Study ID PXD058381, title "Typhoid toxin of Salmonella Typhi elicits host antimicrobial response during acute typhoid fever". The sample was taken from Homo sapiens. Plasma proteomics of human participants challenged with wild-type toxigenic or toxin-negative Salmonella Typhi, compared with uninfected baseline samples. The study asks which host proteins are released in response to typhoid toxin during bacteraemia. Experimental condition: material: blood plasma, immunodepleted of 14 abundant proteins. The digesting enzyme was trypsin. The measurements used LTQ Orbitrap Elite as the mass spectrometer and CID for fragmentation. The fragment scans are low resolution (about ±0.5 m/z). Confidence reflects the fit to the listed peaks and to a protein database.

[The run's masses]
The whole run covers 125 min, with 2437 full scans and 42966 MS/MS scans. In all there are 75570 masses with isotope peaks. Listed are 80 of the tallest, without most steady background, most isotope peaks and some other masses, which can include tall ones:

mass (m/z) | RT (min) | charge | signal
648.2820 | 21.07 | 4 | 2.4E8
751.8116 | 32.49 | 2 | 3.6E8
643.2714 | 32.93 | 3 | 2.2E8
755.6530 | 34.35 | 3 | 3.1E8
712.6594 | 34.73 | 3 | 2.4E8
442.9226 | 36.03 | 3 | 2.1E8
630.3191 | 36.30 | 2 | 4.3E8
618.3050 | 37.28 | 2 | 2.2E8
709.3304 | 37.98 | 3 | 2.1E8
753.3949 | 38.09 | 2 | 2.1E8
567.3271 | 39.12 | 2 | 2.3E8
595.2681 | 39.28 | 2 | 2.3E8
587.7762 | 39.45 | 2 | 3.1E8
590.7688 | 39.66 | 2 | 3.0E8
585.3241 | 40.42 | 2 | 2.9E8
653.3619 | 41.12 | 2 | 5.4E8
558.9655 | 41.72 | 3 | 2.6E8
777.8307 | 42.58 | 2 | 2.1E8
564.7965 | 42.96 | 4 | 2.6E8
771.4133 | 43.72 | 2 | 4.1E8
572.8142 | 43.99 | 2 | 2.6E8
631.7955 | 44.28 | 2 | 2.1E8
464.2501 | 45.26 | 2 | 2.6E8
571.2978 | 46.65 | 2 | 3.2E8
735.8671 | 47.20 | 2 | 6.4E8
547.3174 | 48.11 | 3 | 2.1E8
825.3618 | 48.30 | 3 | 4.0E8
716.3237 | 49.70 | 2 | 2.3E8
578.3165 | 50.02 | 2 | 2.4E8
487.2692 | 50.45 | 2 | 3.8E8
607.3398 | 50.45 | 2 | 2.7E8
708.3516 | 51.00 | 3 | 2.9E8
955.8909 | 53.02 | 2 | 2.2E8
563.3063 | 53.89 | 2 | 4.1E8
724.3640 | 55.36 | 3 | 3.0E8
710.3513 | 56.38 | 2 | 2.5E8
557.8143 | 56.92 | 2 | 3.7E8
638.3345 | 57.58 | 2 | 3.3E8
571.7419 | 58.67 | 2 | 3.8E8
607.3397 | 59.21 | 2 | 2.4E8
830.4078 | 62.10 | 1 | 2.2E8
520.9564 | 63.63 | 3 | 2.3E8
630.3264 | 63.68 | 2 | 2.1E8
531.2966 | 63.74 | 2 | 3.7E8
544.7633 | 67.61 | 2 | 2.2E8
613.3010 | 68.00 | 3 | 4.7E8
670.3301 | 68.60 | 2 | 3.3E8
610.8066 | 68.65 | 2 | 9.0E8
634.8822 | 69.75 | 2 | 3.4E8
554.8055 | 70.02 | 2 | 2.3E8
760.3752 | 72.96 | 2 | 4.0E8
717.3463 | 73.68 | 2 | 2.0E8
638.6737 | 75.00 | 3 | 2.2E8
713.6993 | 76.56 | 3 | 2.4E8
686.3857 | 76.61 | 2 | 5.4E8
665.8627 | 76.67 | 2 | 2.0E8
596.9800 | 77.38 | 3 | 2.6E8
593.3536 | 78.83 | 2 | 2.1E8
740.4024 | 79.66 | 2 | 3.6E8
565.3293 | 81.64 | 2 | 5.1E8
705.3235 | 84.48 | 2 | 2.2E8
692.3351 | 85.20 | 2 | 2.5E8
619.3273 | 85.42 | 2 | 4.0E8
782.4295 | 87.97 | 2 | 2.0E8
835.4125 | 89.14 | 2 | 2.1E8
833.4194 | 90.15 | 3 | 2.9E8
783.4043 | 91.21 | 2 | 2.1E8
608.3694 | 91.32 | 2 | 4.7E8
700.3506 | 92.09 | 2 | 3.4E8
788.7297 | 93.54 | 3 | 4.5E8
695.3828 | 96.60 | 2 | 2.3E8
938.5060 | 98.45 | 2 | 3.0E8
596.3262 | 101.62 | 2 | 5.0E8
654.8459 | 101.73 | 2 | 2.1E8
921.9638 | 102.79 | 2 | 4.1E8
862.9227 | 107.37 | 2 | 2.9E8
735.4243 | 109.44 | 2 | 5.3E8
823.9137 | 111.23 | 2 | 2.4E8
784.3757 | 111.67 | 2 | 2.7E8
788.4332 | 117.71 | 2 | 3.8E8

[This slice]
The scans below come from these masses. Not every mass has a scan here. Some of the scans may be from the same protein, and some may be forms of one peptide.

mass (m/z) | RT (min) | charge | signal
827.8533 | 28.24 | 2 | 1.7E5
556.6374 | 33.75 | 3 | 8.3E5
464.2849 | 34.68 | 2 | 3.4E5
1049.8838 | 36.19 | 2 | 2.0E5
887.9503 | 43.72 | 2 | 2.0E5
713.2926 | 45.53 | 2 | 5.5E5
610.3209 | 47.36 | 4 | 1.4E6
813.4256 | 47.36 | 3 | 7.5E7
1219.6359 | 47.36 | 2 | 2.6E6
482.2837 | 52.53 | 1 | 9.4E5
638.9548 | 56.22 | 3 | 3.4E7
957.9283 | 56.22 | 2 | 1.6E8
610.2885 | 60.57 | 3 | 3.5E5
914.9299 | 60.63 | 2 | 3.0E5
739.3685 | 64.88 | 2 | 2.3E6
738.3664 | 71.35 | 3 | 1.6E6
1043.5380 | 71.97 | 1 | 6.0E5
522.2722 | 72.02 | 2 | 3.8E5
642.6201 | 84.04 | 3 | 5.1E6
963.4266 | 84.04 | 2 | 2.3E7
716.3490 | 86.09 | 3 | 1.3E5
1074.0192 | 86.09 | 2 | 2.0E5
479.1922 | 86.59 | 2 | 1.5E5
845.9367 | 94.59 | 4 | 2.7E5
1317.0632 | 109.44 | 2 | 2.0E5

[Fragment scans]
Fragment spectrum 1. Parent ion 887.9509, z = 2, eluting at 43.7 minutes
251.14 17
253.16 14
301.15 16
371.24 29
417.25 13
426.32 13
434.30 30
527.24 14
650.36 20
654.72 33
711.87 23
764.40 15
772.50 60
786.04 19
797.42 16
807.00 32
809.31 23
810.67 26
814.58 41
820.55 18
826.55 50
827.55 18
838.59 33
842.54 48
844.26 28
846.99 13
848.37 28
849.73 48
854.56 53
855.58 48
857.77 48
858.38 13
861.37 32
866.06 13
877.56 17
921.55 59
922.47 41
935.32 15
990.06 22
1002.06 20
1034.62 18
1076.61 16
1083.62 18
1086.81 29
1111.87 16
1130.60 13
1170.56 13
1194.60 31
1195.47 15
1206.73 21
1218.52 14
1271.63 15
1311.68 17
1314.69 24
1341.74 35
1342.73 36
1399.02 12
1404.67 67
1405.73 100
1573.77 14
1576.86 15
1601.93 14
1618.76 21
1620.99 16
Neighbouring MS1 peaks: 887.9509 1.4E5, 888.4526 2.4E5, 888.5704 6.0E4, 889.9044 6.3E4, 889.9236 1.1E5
Proposed sequence: TIRPIC(cam)LPC(cam)TEGTTR (99%)
Ion assignments: b3 (371.24) | y4-NH3 (417.25) | y4 (434.30) | y11^2 (654.72) | b7 (854.56) | y8 (921.55) | y8 M+1 (922.47) | y9 (1034.62) | a9 (1083.62) | y10 (1194.60) | y10 M+1 (1195.47) | b11 (1341.74) | b11 M+1 (1342.73) | y12 (1404.67)

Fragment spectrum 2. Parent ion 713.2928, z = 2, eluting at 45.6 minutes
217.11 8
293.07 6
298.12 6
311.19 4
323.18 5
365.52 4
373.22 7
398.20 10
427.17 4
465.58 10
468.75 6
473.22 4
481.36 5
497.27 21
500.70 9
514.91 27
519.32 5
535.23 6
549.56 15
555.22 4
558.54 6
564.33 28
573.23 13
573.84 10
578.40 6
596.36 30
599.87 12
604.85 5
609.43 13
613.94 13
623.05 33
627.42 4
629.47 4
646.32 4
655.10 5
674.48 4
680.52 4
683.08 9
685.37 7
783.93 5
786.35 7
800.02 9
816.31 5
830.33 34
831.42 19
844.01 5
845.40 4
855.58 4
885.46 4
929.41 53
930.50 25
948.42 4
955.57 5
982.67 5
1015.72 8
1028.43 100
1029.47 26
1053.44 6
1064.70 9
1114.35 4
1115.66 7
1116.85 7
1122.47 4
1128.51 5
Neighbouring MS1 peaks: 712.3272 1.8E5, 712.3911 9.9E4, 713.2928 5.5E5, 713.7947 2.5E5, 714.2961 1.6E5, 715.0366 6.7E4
Proposed sequence: GHESC(cam)MGAVVSEY (99%)
Ion assignments: y2-H2O (293.07) | y2 (311.19) | y3 (398.20) | y4 (497.27) | b10^2 (514.91) | y5-H2O (578.40) | y5 (596.36) | b12-H2O^2 (613.94) | b12^2 (623.05) | b8 (830.33) | b8 M+1 (831.42) | y8 (855.58) | b9 (929.41) | b9 M+1 (930.50) | b10 (1028.43) | b10 M+1 (1029.47)

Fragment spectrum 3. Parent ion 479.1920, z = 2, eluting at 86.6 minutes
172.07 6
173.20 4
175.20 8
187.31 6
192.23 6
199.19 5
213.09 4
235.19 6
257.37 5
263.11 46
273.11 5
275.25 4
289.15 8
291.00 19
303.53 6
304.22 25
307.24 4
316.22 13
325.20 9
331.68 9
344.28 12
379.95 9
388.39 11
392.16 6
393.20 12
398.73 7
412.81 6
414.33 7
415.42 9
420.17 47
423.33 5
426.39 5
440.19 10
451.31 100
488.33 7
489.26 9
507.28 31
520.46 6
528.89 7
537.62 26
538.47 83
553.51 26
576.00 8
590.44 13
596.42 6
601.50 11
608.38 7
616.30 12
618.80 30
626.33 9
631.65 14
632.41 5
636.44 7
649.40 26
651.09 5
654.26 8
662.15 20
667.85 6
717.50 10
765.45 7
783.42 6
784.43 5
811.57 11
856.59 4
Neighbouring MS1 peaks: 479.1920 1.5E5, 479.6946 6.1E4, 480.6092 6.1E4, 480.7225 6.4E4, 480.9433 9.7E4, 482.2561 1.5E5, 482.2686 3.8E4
Proposed sequence: C(pyrocam)FESFER (65%)
Ion assignments: y1 (175.20) | a2 (263.11) | b2-H2O (273.11) | b2 (291.00) | y2 (304.22) | a3 (392.16) | b3 (420.17) | y3 (451.31) | b4-H2O (489.26) | b4 (507.28) | y4 (538.47) | a5 (626.33) | y5-H2O (649.40) | b5 (654.26) | b6 (783.42)

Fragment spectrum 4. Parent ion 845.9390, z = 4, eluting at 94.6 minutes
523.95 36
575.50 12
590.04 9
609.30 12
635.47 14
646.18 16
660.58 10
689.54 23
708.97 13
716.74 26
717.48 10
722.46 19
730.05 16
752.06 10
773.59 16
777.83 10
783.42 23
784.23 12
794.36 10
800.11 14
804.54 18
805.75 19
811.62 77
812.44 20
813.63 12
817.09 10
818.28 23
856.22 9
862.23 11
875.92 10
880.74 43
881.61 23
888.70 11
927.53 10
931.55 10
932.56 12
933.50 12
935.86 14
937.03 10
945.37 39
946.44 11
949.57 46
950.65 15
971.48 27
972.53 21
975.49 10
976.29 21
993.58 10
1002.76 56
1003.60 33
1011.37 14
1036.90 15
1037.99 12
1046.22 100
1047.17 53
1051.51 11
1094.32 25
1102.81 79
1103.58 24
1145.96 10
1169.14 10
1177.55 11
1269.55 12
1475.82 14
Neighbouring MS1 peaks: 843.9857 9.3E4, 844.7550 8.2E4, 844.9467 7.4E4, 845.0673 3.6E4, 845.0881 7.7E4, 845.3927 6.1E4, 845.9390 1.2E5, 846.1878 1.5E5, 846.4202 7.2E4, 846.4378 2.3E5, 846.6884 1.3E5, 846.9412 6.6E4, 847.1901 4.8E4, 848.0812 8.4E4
Proposed sequence: VPNQGIIINPMLSDETNIC(cam)N(deam)GKPVDGLTTLR (35%)
Ion assignments: b10^2 (523.95) | b6 (609.30) | y6 (660.58) | b7 (722.46) | b15^2 or y22^3 (811.62) | b16^2 (862.23) | y16^2 (880.74) | b9-H2O (931.55) | b9-NH3 (932.56) | y17^2 (945.37) | b9 (949.57) | b9 M+1 (950.65) | y9 (971.48) | y9 M+1 (972.53) | b18^2 (975.49) | y18^2 (1002.76) | y19^2 (1046.22) | y20^2 (1102.81) | b11 (1177.55) | b14-NH3 (1475.82)

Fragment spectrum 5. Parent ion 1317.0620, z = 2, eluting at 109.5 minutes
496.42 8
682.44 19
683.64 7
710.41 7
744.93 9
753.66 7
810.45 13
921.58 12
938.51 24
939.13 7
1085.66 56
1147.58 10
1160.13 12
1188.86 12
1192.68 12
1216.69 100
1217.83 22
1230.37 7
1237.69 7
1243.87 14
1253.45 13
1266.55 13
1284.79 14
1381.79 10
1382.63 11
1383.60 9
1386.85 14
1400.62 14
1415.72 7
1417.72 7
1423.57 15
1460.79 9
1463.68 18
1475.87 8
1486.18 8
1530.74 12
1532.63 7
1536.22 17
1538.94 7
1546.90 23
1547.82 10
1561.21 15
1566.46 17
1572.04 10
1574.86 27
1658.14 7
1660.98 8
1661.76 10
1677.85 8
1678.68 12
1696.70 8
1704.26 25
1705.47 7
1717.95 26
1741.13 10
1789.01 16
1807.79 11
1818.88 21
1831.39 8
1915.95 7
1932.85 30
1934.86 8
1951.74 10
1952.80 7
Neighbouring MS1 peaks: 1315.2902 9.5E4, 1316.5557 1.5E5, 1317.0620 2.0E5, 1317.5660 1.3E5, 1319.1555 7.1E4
Proposed sequence: DQDNDLNTGNC(cam)AVMFQGAWWYK (99%)
Ion assignments: y3 (496.42) | y4 (682.44) | y5 (753.66) | y6 (810.45) | y7-NH3 (921.58) | y7 (938.51) | y8 (1085.66) | y9 (1216.69) | y9 M+1 (1217.83) | y11 (1386.85) | b13-NH3 (1400.62) | b13 (1417.72) | b14-H2O (1530.74) | y12 (1546.90) | y12 M+1 (1547.82) | y13 (1660.98) | b15-H2O (1677.85) | b15-NH3 (1678.68) | y14 (1717.95) | y15 (1818.88) | y16-NH3 (1915.95) | y16 (1932.85) | b18-NH3 (1934.86)

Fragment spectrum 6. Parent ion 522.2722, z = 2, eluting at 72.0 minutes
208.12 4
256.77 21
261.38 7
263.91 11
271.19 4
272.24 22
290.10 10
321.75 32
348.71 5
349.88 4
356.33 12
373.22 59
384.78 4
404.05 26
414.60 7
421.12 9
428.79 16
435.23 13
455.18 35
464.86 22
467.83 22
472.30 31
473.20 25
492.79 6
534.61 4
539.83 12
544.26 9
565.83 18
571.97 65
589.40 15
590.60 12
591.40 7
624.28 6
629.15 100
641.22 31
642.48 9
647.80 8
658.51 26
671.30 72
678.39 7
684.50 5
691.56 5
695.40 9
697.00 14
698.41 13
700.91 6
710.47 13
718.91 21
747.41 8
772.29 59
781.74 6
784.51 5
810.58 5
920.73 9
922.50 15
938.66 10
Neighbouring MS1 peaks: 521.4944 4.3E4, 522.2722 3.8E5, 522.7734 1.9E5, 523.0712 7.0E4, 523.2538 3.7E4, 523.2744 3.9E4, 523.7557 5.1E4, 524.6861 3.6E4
Proposed sequence: (fo)-DISEVVTPR (85%)
Ion assignments: y2 (272.24) | y3 (373.22) | b4-H2O (455.18) | y4 (472.30) | b4 (473.20) | a5 (544.26) | b6 (671.30) | b7 (772.29)

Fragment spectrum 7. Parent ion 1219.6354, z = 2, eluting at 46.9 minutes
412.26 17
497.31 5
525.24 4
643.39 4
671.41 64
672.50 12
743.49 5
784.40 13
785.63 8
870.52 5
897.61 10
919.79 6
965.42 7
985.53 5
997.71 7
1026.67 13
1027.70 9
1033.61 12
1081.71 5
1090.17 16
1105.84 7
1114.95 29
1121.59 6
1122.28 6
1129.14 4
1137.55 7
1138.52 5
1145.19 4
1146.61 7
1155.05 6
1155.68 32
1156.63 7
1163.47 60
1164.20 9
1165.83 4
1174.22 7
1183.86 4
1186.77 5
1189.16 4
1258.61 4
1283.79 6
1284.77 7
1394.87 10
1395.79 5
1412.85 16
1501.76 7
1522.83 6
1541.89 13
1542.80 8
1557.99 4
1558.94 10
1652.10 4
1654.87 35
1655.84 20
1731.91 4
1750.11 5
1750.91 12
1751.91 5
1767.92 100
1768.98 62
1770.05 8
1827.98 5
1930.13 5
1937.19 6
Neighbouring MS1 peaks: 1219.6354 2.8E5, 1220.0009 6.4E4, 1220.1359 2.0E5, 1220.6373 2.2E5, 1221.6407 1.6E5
Proposed sequence: LPPTTTC(cam)QQQKEELLPAQDIK (99%)
Ion assignments: y6 (671.41) | y6 M+1 (672.50) | a7 (743.49) | y7 (784.40) | y8 (897.61) | y9 (1026.67) | b19^2 (1090.17) | y19^2 (1114.95) | b10-H2O (1137.55) | b20^2 (1146.61) | y10 (1155.68) | y10 M+1 (1156.63) | y20^2 (1163.47) | y12-NH3 (1394.87) | b12 (1412.85) | y13-NH3 (1522.83) | b13 (1541.89) | b13 M+1 (1542.80) | b14 (1654.87) | b14 M+1 (1655.84) | b15-NH3 (1750.91) | b15-NH3 M+1 (1751.91) | b15 (1767.92) | b15 M+1 (1768.98) | y15 (1827.98)

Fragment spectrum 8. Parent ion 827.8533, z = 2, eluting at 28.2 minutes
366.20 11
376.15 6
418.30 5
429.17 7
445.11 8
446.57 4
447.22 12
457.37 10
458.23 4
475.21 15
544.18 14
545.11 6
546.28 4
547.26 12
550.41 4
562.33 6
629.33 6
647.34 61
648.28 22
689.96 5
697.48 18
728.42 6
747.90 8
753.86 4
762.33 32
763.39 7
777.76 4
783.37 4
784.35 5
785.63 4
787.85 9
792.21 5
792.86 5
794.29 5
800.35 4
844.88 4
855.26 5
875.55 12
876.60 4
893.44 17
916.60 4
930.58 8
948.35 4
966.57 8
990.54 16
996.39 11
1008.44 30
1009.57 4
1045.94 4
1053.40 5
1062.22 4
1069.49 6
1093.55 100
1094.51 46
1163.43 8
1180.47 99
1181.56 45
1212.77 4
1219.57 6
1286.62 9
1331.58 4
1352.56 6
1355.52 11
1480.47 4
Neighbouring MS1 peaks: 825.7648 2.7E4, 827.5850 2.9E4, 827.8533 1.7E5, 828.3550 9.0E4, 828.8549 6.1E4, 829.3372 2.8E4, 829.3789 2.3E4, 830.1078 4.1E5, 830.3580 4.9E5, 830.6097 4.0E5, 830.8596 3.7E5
Proposed sequence: C(cam)TGGVSPYADPNTC(cam)R (99%)
Ion assignments: b4 (376.15) | y3-H2O (418.30) | a5 (447.22) | b5 (475.21) | b6-H2O (544.18) | b6-H2O M+1 (545.11) | y9^2 (547.26) | y4 (550.41) | b6 (562.33) | y5-H2O (629.33) | y5 (647.34) | y5 M+1 (648.28) | y13^2 (697.48) | y14^2 (747.90) | y6 (762.33) | y6 M+1 (763.39) | b9 (893.44) | b10-H2O (990.54) | y8 (996.39) | b10 (1008.44) | b10 M+1 (1009.57) | y9 (1093.55) | y9 M+1 (1094.51) | y10-NH3 (1163.43) | y10 (1180.47) | y10 M+1 (1181.56) | b12 (1219.57) | b14 (1480.47)

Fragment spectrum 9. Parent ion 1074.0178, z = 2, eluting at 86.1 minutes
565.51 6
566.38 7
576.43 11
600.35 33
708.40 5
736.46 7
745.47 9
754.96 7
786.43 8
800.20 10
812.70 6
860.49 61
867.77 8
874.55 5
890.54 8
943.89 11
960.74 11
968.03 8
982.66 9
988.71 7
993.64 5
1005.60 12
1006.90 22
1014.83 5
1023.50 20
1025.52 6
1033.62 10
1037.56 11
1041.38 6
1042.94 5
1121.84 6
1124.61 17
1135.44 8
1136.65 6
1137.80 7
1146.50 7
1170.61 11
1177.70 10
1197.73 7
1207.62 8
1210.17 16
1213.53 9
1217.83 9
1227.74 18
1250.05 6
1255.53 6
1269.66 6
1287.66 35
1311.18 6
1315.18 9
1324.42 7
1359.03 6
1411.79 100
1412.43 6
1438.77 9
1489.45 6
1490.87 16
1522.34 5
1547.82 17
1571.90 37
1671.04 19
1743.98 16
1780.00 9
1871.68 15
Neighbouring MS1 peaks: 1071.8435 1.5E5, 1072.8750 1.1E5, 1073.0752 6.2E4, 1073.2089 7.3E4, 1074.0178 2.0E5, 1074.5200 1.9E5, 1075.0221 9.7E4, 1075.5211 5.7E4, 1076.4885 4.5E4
Proposed sequence: ALEYVC(cam)PSGFYPYPVQTR (99%)
Ion assignments: b5 (576.43) | y5 (600.35) | a6 (708.40) | b6 (736.46) | y6-H2O (745.47) | y13^2 (786.43) | y7 (860.49) | y8-H2O (1005.60) | y8 (1023.50) | b10 (1124.61) | y9 (1170.61) | y10 (1227.74) | b11-H2O (1269.66) | b11 (1287.66) | y12 (1411.79) | b13 (1547.82) | y13 (1571.90) | y14 (1671.04) | b15 (1743.98)

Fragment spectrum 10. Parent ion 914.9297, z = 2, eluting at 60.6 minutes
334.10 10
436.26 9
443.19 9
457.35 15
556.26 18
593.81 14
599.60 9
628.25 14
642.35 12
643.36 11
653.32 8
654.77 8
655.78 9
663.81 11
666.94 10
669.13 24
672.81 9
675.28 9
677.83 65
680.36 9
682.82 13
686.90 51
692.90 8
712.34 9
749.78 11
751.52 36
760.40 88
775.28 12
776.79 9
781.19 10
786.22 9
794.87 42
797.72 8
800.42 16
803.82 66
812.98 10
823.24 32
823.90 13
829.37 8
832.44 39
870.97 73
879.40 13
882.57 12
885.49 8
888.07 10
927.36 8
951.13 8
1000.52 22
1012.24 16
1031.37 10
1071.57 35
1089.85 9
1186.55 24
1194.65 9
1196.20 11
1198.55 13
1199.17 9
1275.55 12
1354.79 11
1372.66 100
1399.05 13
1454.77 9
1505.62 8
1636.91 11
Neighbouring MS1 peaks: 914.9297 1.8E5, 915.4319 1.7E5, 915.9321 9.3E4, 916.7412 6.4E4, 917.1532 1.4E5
Proposed sequence: KGHIYQGSEADSVFSGF (99%)
Ion assignments: b4 (436.26) | y4 (457.35) | y5 (556.26) | b11^2 (593.81) | y6 (643.36) | b13^2 (686.90) | b14^2 (760.40) | b15^2 (803.82) | y8 (829.37) | b16^2 (832.44) | b9 (1000.52) | b10 (1071.57) | b11 (1186.55) | b13 (1372.66)

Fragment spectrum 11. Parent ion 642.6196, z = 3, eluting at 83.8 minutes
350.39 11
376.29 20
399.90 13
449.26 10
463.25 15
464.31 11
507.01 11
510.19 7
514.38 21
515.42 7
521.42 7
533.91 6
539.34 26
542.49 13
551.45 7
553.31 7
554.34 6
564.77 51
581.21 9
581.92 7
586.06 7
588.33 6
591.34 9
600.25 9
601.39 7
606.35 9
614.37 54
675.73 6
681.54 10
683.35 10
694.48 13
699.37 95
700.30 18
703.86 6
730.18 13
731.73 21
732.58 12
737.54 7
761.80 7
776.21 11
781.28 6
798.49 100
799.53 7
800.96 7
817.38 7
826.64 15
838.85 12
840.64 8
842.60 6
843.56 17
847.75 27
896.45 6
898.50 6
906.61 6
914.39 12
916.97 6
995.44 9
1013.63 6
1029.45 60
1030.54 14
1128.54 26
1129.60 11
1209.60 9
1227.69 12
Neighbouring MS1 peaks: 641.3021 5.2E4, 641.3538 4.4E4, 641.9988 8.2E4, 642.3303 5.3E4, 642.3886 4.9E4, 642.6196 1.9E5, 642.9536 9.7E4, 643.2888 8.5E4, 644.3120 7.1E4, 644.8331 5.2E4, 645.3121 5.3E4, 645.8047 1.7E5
Proposed sequence: TMGYQDFADVVC(cam)YTQK (99%)
Ion assignments: y5^2 (350.39) | y3 (376.29) | y6^2 (399.90) | y8^2 (507.01) | y4-H2O (521.42) | y4 (539.34) | y9^2 (542.49) | a5 (553.31) | b10^2 (564.77) | b5 (581.21) | b11^2 (614.37) | b12^2 (694.48) | y5 (699.37) | y5 M+1 (700.30) | y12^2 (737.54) | b13^2 (776.21) | y6 (798.49) | y6 M+1 (799.53) | b14-H2O^2 (817.38) | b14^2 (826.64) | y14^2 (847.75) | b8-H2O (896.45) | b8 (914.39) | b9 (1029.45) | b9 M+1 (1030.54) | b10 (1128.54) | b10 M+1 (1129.60) | b11-H2O (1209.60) | b11 (1227.69)

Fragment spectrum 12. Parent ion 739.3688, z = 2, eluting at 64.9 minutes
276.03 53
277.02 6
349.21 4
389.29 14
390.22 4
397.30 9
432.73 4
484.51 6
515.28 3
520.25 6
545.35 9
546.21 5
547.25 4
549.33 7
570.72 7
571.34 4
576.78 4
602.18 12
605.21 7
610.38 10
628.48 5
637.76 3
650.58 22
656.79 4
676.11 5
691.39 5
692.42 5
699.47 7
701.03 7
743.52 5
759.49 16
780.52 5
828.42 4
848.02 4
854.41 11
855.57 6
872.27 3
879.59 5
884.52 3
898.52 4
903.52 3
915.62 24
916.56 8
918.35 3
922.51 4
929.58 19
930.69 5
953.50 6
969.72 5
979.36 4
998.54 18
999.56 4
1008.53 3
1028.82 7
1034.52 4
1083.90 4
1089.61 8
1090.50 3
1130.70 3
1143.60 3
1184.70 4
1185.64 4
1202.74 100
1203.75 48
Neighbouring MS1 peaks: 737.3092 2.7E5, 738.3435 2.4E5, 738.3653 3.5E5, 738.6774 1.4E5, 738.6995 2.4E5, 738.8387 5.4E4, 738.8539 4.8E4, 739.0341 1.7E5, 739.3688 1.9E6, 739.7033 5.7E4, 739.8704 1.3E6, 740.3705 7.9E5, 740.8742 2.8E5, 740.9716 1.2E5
Proposed sequence: YGQTIRPIC(cam)LPC(cam) (99%)
Ion assignments: y2 (276.03) | b3 (349.21) | y3 (389.29) | y3 M+1 (390.22) | b5-H2O (545.35) | y4 (549.33) | b10^2 (602.18) | b11^2 (650.58) | y6 (759.49) | y7-NH3 (898.52) | y7 (915.62) | y7 M+1 (916.56) | b8 (929.58) | b8 M+1 (930.69) | b9 (1089.61) | b9 M+1 (1090.50) | b10-H2O (1184.70) | b10-NH3 (1185.64) | b10 (1202.74) | b10 M+1 (1203.75)

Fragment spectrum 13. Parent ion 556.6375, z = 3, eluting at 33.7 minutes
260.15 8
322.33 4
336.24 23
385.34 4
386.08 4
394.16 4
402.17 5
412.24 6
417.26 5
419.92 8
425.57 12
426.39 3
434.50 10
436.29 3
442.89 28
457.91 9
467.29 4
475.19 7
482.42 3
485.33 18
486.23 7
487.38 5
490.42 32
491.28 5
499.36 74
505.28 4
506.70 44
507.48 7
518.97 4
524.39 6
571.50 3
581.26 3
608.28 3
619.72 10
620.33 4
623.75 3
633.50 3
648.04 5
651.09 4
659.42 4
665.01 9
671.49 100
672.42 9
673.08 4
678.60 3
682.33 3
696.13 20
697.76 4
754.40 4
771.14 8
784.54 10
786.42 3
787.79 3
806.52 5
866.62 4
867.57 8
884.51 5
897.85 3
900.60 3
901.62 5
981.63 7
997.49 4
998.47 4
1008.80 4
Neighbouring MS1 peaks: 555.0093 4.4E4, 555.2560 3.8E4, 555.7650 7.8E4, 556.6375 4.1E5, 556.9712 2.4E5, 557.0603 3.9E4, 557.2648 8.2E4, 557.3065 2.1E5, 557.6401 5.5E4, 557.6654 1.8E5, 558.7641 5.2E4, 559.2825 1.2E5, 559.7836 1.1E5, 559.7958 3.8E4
Relative to scan 7, the neutral mass is about 770.37 Da lighter. The peaks in common include that scan's y6 and y7. Shifted by that mass: scan 7's b14 to 884.51 (b7 here), b15 to 997.49 (b8 here).
Proposed sequence: QQQKEELLPAQDIK (85%)
Ion assignments: y2 (260.15) | y6^2 (336.24) | b3 (385.34) | b7^2 (442.89) | y4-H2O or a4 (485.33) | b8-H2O^2 (490.42) | b8^2 (499.36) | y6 (671.49) | y6 M+1 (672.42) | b12-H2O^2 (696.13) | b6-NH3 (754.40) | y7 (784.54) | b7 (884.51) | b8 (997.49)

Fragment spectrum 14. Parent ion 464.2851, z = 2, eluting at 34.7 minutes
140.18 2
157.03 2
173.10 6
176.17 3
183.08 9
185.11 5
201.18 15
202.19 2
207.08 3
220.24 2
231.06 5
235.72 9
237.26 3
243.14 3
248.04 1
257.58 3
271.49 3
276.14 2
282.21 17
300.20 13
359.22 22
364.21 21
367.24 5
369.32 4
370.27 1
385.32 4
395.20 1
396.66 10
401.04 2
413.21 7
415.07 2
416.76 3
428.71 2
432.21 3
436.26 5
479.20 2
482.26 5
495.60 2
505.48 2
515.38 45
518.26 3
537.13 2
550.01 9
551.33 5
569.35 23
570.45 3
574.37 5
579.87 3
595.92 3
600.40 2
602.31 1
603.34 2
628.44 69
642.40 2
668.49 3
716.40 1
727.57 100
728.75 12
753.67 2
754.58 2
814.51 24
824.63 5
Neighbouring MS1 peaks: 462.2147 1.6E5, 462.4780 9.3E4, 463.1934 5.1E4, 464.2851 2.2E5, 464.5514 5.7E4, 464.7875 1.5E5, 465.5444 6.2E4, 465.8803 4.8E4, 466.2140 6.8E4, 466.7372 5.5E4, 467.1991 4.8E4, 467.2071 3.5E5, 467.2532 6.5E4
Proposed sequence: ISVIRPSK(fo) (80%); alternatively ISVIRPS(fo)K (10%)
Ion assignments, assuming the first: a2 (173.10) | b2-H2O (183.08) | b2 (201.18) | b3-H2O (282.21) | b3 (300.20) | y3 (359.22) | y6^2 (364.21) | a4 (385.32) | b4 (413.21) | y4 (515.38) | b5-H2O (551.33) | b5 (569.35) | b5 M+1 (570.45) | y5 (628.44) | y6 (727.57) | y6 M+1 (728.75) | y7 (814.51)

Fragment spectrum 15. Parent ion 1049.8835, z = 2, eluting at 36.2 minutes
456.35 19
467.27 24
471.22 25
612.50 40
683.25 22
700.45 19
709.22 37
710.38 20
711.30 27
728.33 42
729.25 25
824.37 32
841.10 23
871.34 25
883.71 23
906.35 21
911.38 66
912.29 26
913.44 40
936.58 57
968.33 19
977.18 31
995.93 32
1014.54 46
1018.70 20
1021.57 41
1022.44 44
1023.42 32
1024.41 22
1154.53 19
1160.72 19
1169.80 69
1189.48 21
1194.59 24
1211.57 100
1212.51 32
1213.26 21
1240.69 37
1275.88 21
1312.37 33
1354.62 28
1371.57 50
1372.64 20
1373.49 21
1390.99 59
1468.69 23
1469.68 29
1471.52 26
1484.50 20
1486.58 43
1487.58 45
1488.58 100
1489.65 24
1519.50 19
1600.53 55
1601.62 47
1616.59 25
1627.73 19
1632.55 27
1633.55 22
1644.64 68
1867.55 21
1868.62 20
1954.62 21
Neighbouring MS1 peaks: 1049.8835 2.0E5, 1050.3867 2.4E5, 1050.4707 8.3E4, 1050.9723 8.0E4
Proposed sequence: no reliable match

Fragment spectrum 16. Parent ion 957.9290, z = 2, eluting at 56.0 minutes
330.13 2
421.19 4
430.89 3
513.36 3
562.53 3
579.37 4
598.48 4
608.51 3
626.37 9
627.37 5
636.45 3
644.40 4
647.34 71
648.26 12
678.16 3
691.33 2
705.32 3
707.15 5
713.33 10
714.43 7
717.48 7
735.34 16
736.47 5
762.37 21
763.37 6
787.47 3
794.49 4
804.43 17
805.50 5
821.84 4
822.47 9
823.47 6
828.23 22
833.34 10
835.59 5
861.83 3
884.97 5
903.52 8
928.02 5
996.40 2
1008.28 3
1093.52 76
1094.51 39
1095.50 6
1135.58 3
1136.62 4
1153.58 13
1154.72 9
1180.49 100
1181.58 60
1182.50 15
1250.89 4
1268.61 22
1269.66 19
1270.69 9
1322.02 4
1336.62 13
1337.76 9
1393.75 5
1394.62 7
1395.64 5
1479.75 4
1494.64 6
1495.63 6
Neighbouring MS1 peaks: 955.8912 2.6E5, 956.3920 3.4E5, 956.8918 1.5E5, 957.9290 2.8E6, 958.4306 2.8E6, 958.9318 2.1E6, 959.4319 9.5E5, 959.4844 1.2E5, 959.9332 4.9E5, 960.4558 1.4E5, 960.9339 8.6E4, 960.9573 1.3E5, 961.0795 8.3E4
Compared with scan 8, this peptide measures about 260.15 Da heavier. Recurring here: that scan's y5, y6, y8, y9 and y10. Shifted by that mass: that scan's b4 to 636.45 (b6 here), b5 to 735.34 (b7 here), b6 to 822.47 (b8 here), b9 to 1153.58 (b11 here), b10 to 1268.61 (b12 here).
Proposed sequence: FLC(cam)TGGVSPYADPNTC(cam)R (99%)
Ion assignments: b3 (421.19) | b5 (579.37) | b6 (636.45) | y5 (647.34) | y5 M+1 (648.26) | b7-H2O (717.48) | b7 (735.34) | b7 M+1 (736.47) | y6 (762.37) | y6 M+1 (763.37) | a8 (794.49) | b8-H2O (804.43) | b8-H2O M+1 (805.50) | b8 (822.47) | b8 M+1 (823.47) | y15^2 (828.23) | y7 (833.34) | y8 (996.40) | y9 (1093.52) | y9 M+1 (1094.51) | b11-H2O (1135.58) | b11 (1153.58) | b11 M+1 (1154.72) | y10 (1180.49) | y10 M+1 (1181.58) | b12 (1268.61) | b12 M+1 (1269.66) | y12 (1336.62) | y12 M+1 (1337.76) | y13 (1393.75) | b14 (1479.75) | y14 (1494.64) | y14 M+1 (1495.63)

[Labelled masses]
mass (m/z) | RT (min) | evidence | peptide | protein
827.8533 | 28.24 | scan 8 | C(cam)TGGVSPYADPNTC(cam)R | CFB
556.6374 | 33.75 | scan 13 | QQQKEELLPAQDIK | CFB
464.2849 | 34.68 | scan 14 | ISVIRPSK(fo) (site uncertain) | CFB
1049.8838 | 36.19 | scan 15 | unknown | -
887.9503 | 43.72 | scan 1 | TIRPIC(cam)LPC(cam)TEGTTR | CFB
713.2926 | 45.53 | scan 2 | GHESC(cam)MGAVVSEY | CFB
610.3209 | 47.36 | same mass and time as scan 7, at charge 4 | LPPTTTC(cam)QQQKEELLPAQDIK | CFB
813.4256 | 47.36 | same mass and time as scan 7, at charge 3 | LPPTTTC(cam)QQQKEELLPAQDIK | CFB
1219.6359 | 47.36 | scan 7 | LPPTTTC(cam)QQQKEELLPAQDIK | CFB
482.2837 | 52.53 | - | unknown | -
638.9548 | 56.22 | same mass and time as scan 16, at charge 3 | FLC(cam)TGGVSPYADPNTC(cam)R | CFB
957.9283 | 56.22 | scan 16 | FLC(cam)TGGVSPYADPNTC(cam)R | CFB
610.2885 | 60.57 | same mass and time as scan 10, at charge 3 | KGHIYQGSEADSVFSGF | C1QA
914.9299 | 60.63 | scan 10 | KGHIYQGSEADSVFSGF | C1QA
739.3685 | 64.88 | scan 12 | YGQTIRPIC(cam)LPC(cam) | CFB
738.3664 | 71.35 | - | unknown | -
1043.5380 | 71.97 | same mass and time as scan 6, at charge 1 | (fo)-DISEVVTPR | CFB
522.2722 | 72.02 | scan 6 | (fo)-DISEVVTPR | CFB
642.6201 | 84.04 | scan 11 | TMGYQDFADVVC(cam)YTQK | CFI
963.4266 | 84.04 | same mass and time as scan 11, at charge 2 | TMGYQDFADVVC(cam)YTQK | CFI
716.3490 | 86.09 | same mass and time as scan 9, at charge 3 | ALEYVC(cam)PSGFYPYPVQTR | CFB
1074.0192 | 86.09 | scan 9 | ALEYVC(cam)PSGFYPYPVQTR | CFB
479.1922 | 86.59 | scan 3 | C(pyrocam)FESFER (uncertain) | PRG4, if the peptide is right
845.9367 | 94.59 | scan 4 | VPNQGIIINPMLSDETNIC(cam)N(deam)GKPVDGLTTLR (only a guess) | PRG4, if the peptide is right
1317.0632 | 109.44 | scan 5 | DQDNDLNTGNC(cam)AVMFQGAWWYK | FCN2

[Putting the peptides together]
- Scans 1, 2, 6, 7, 8, 9, 12, 13, 14 and 16: 10 peptides of Complement factor B (CFB, P00751). These scans cover residues 57-74, 499-519, 588-605, 609-629 and 671-696 of its 764 residues.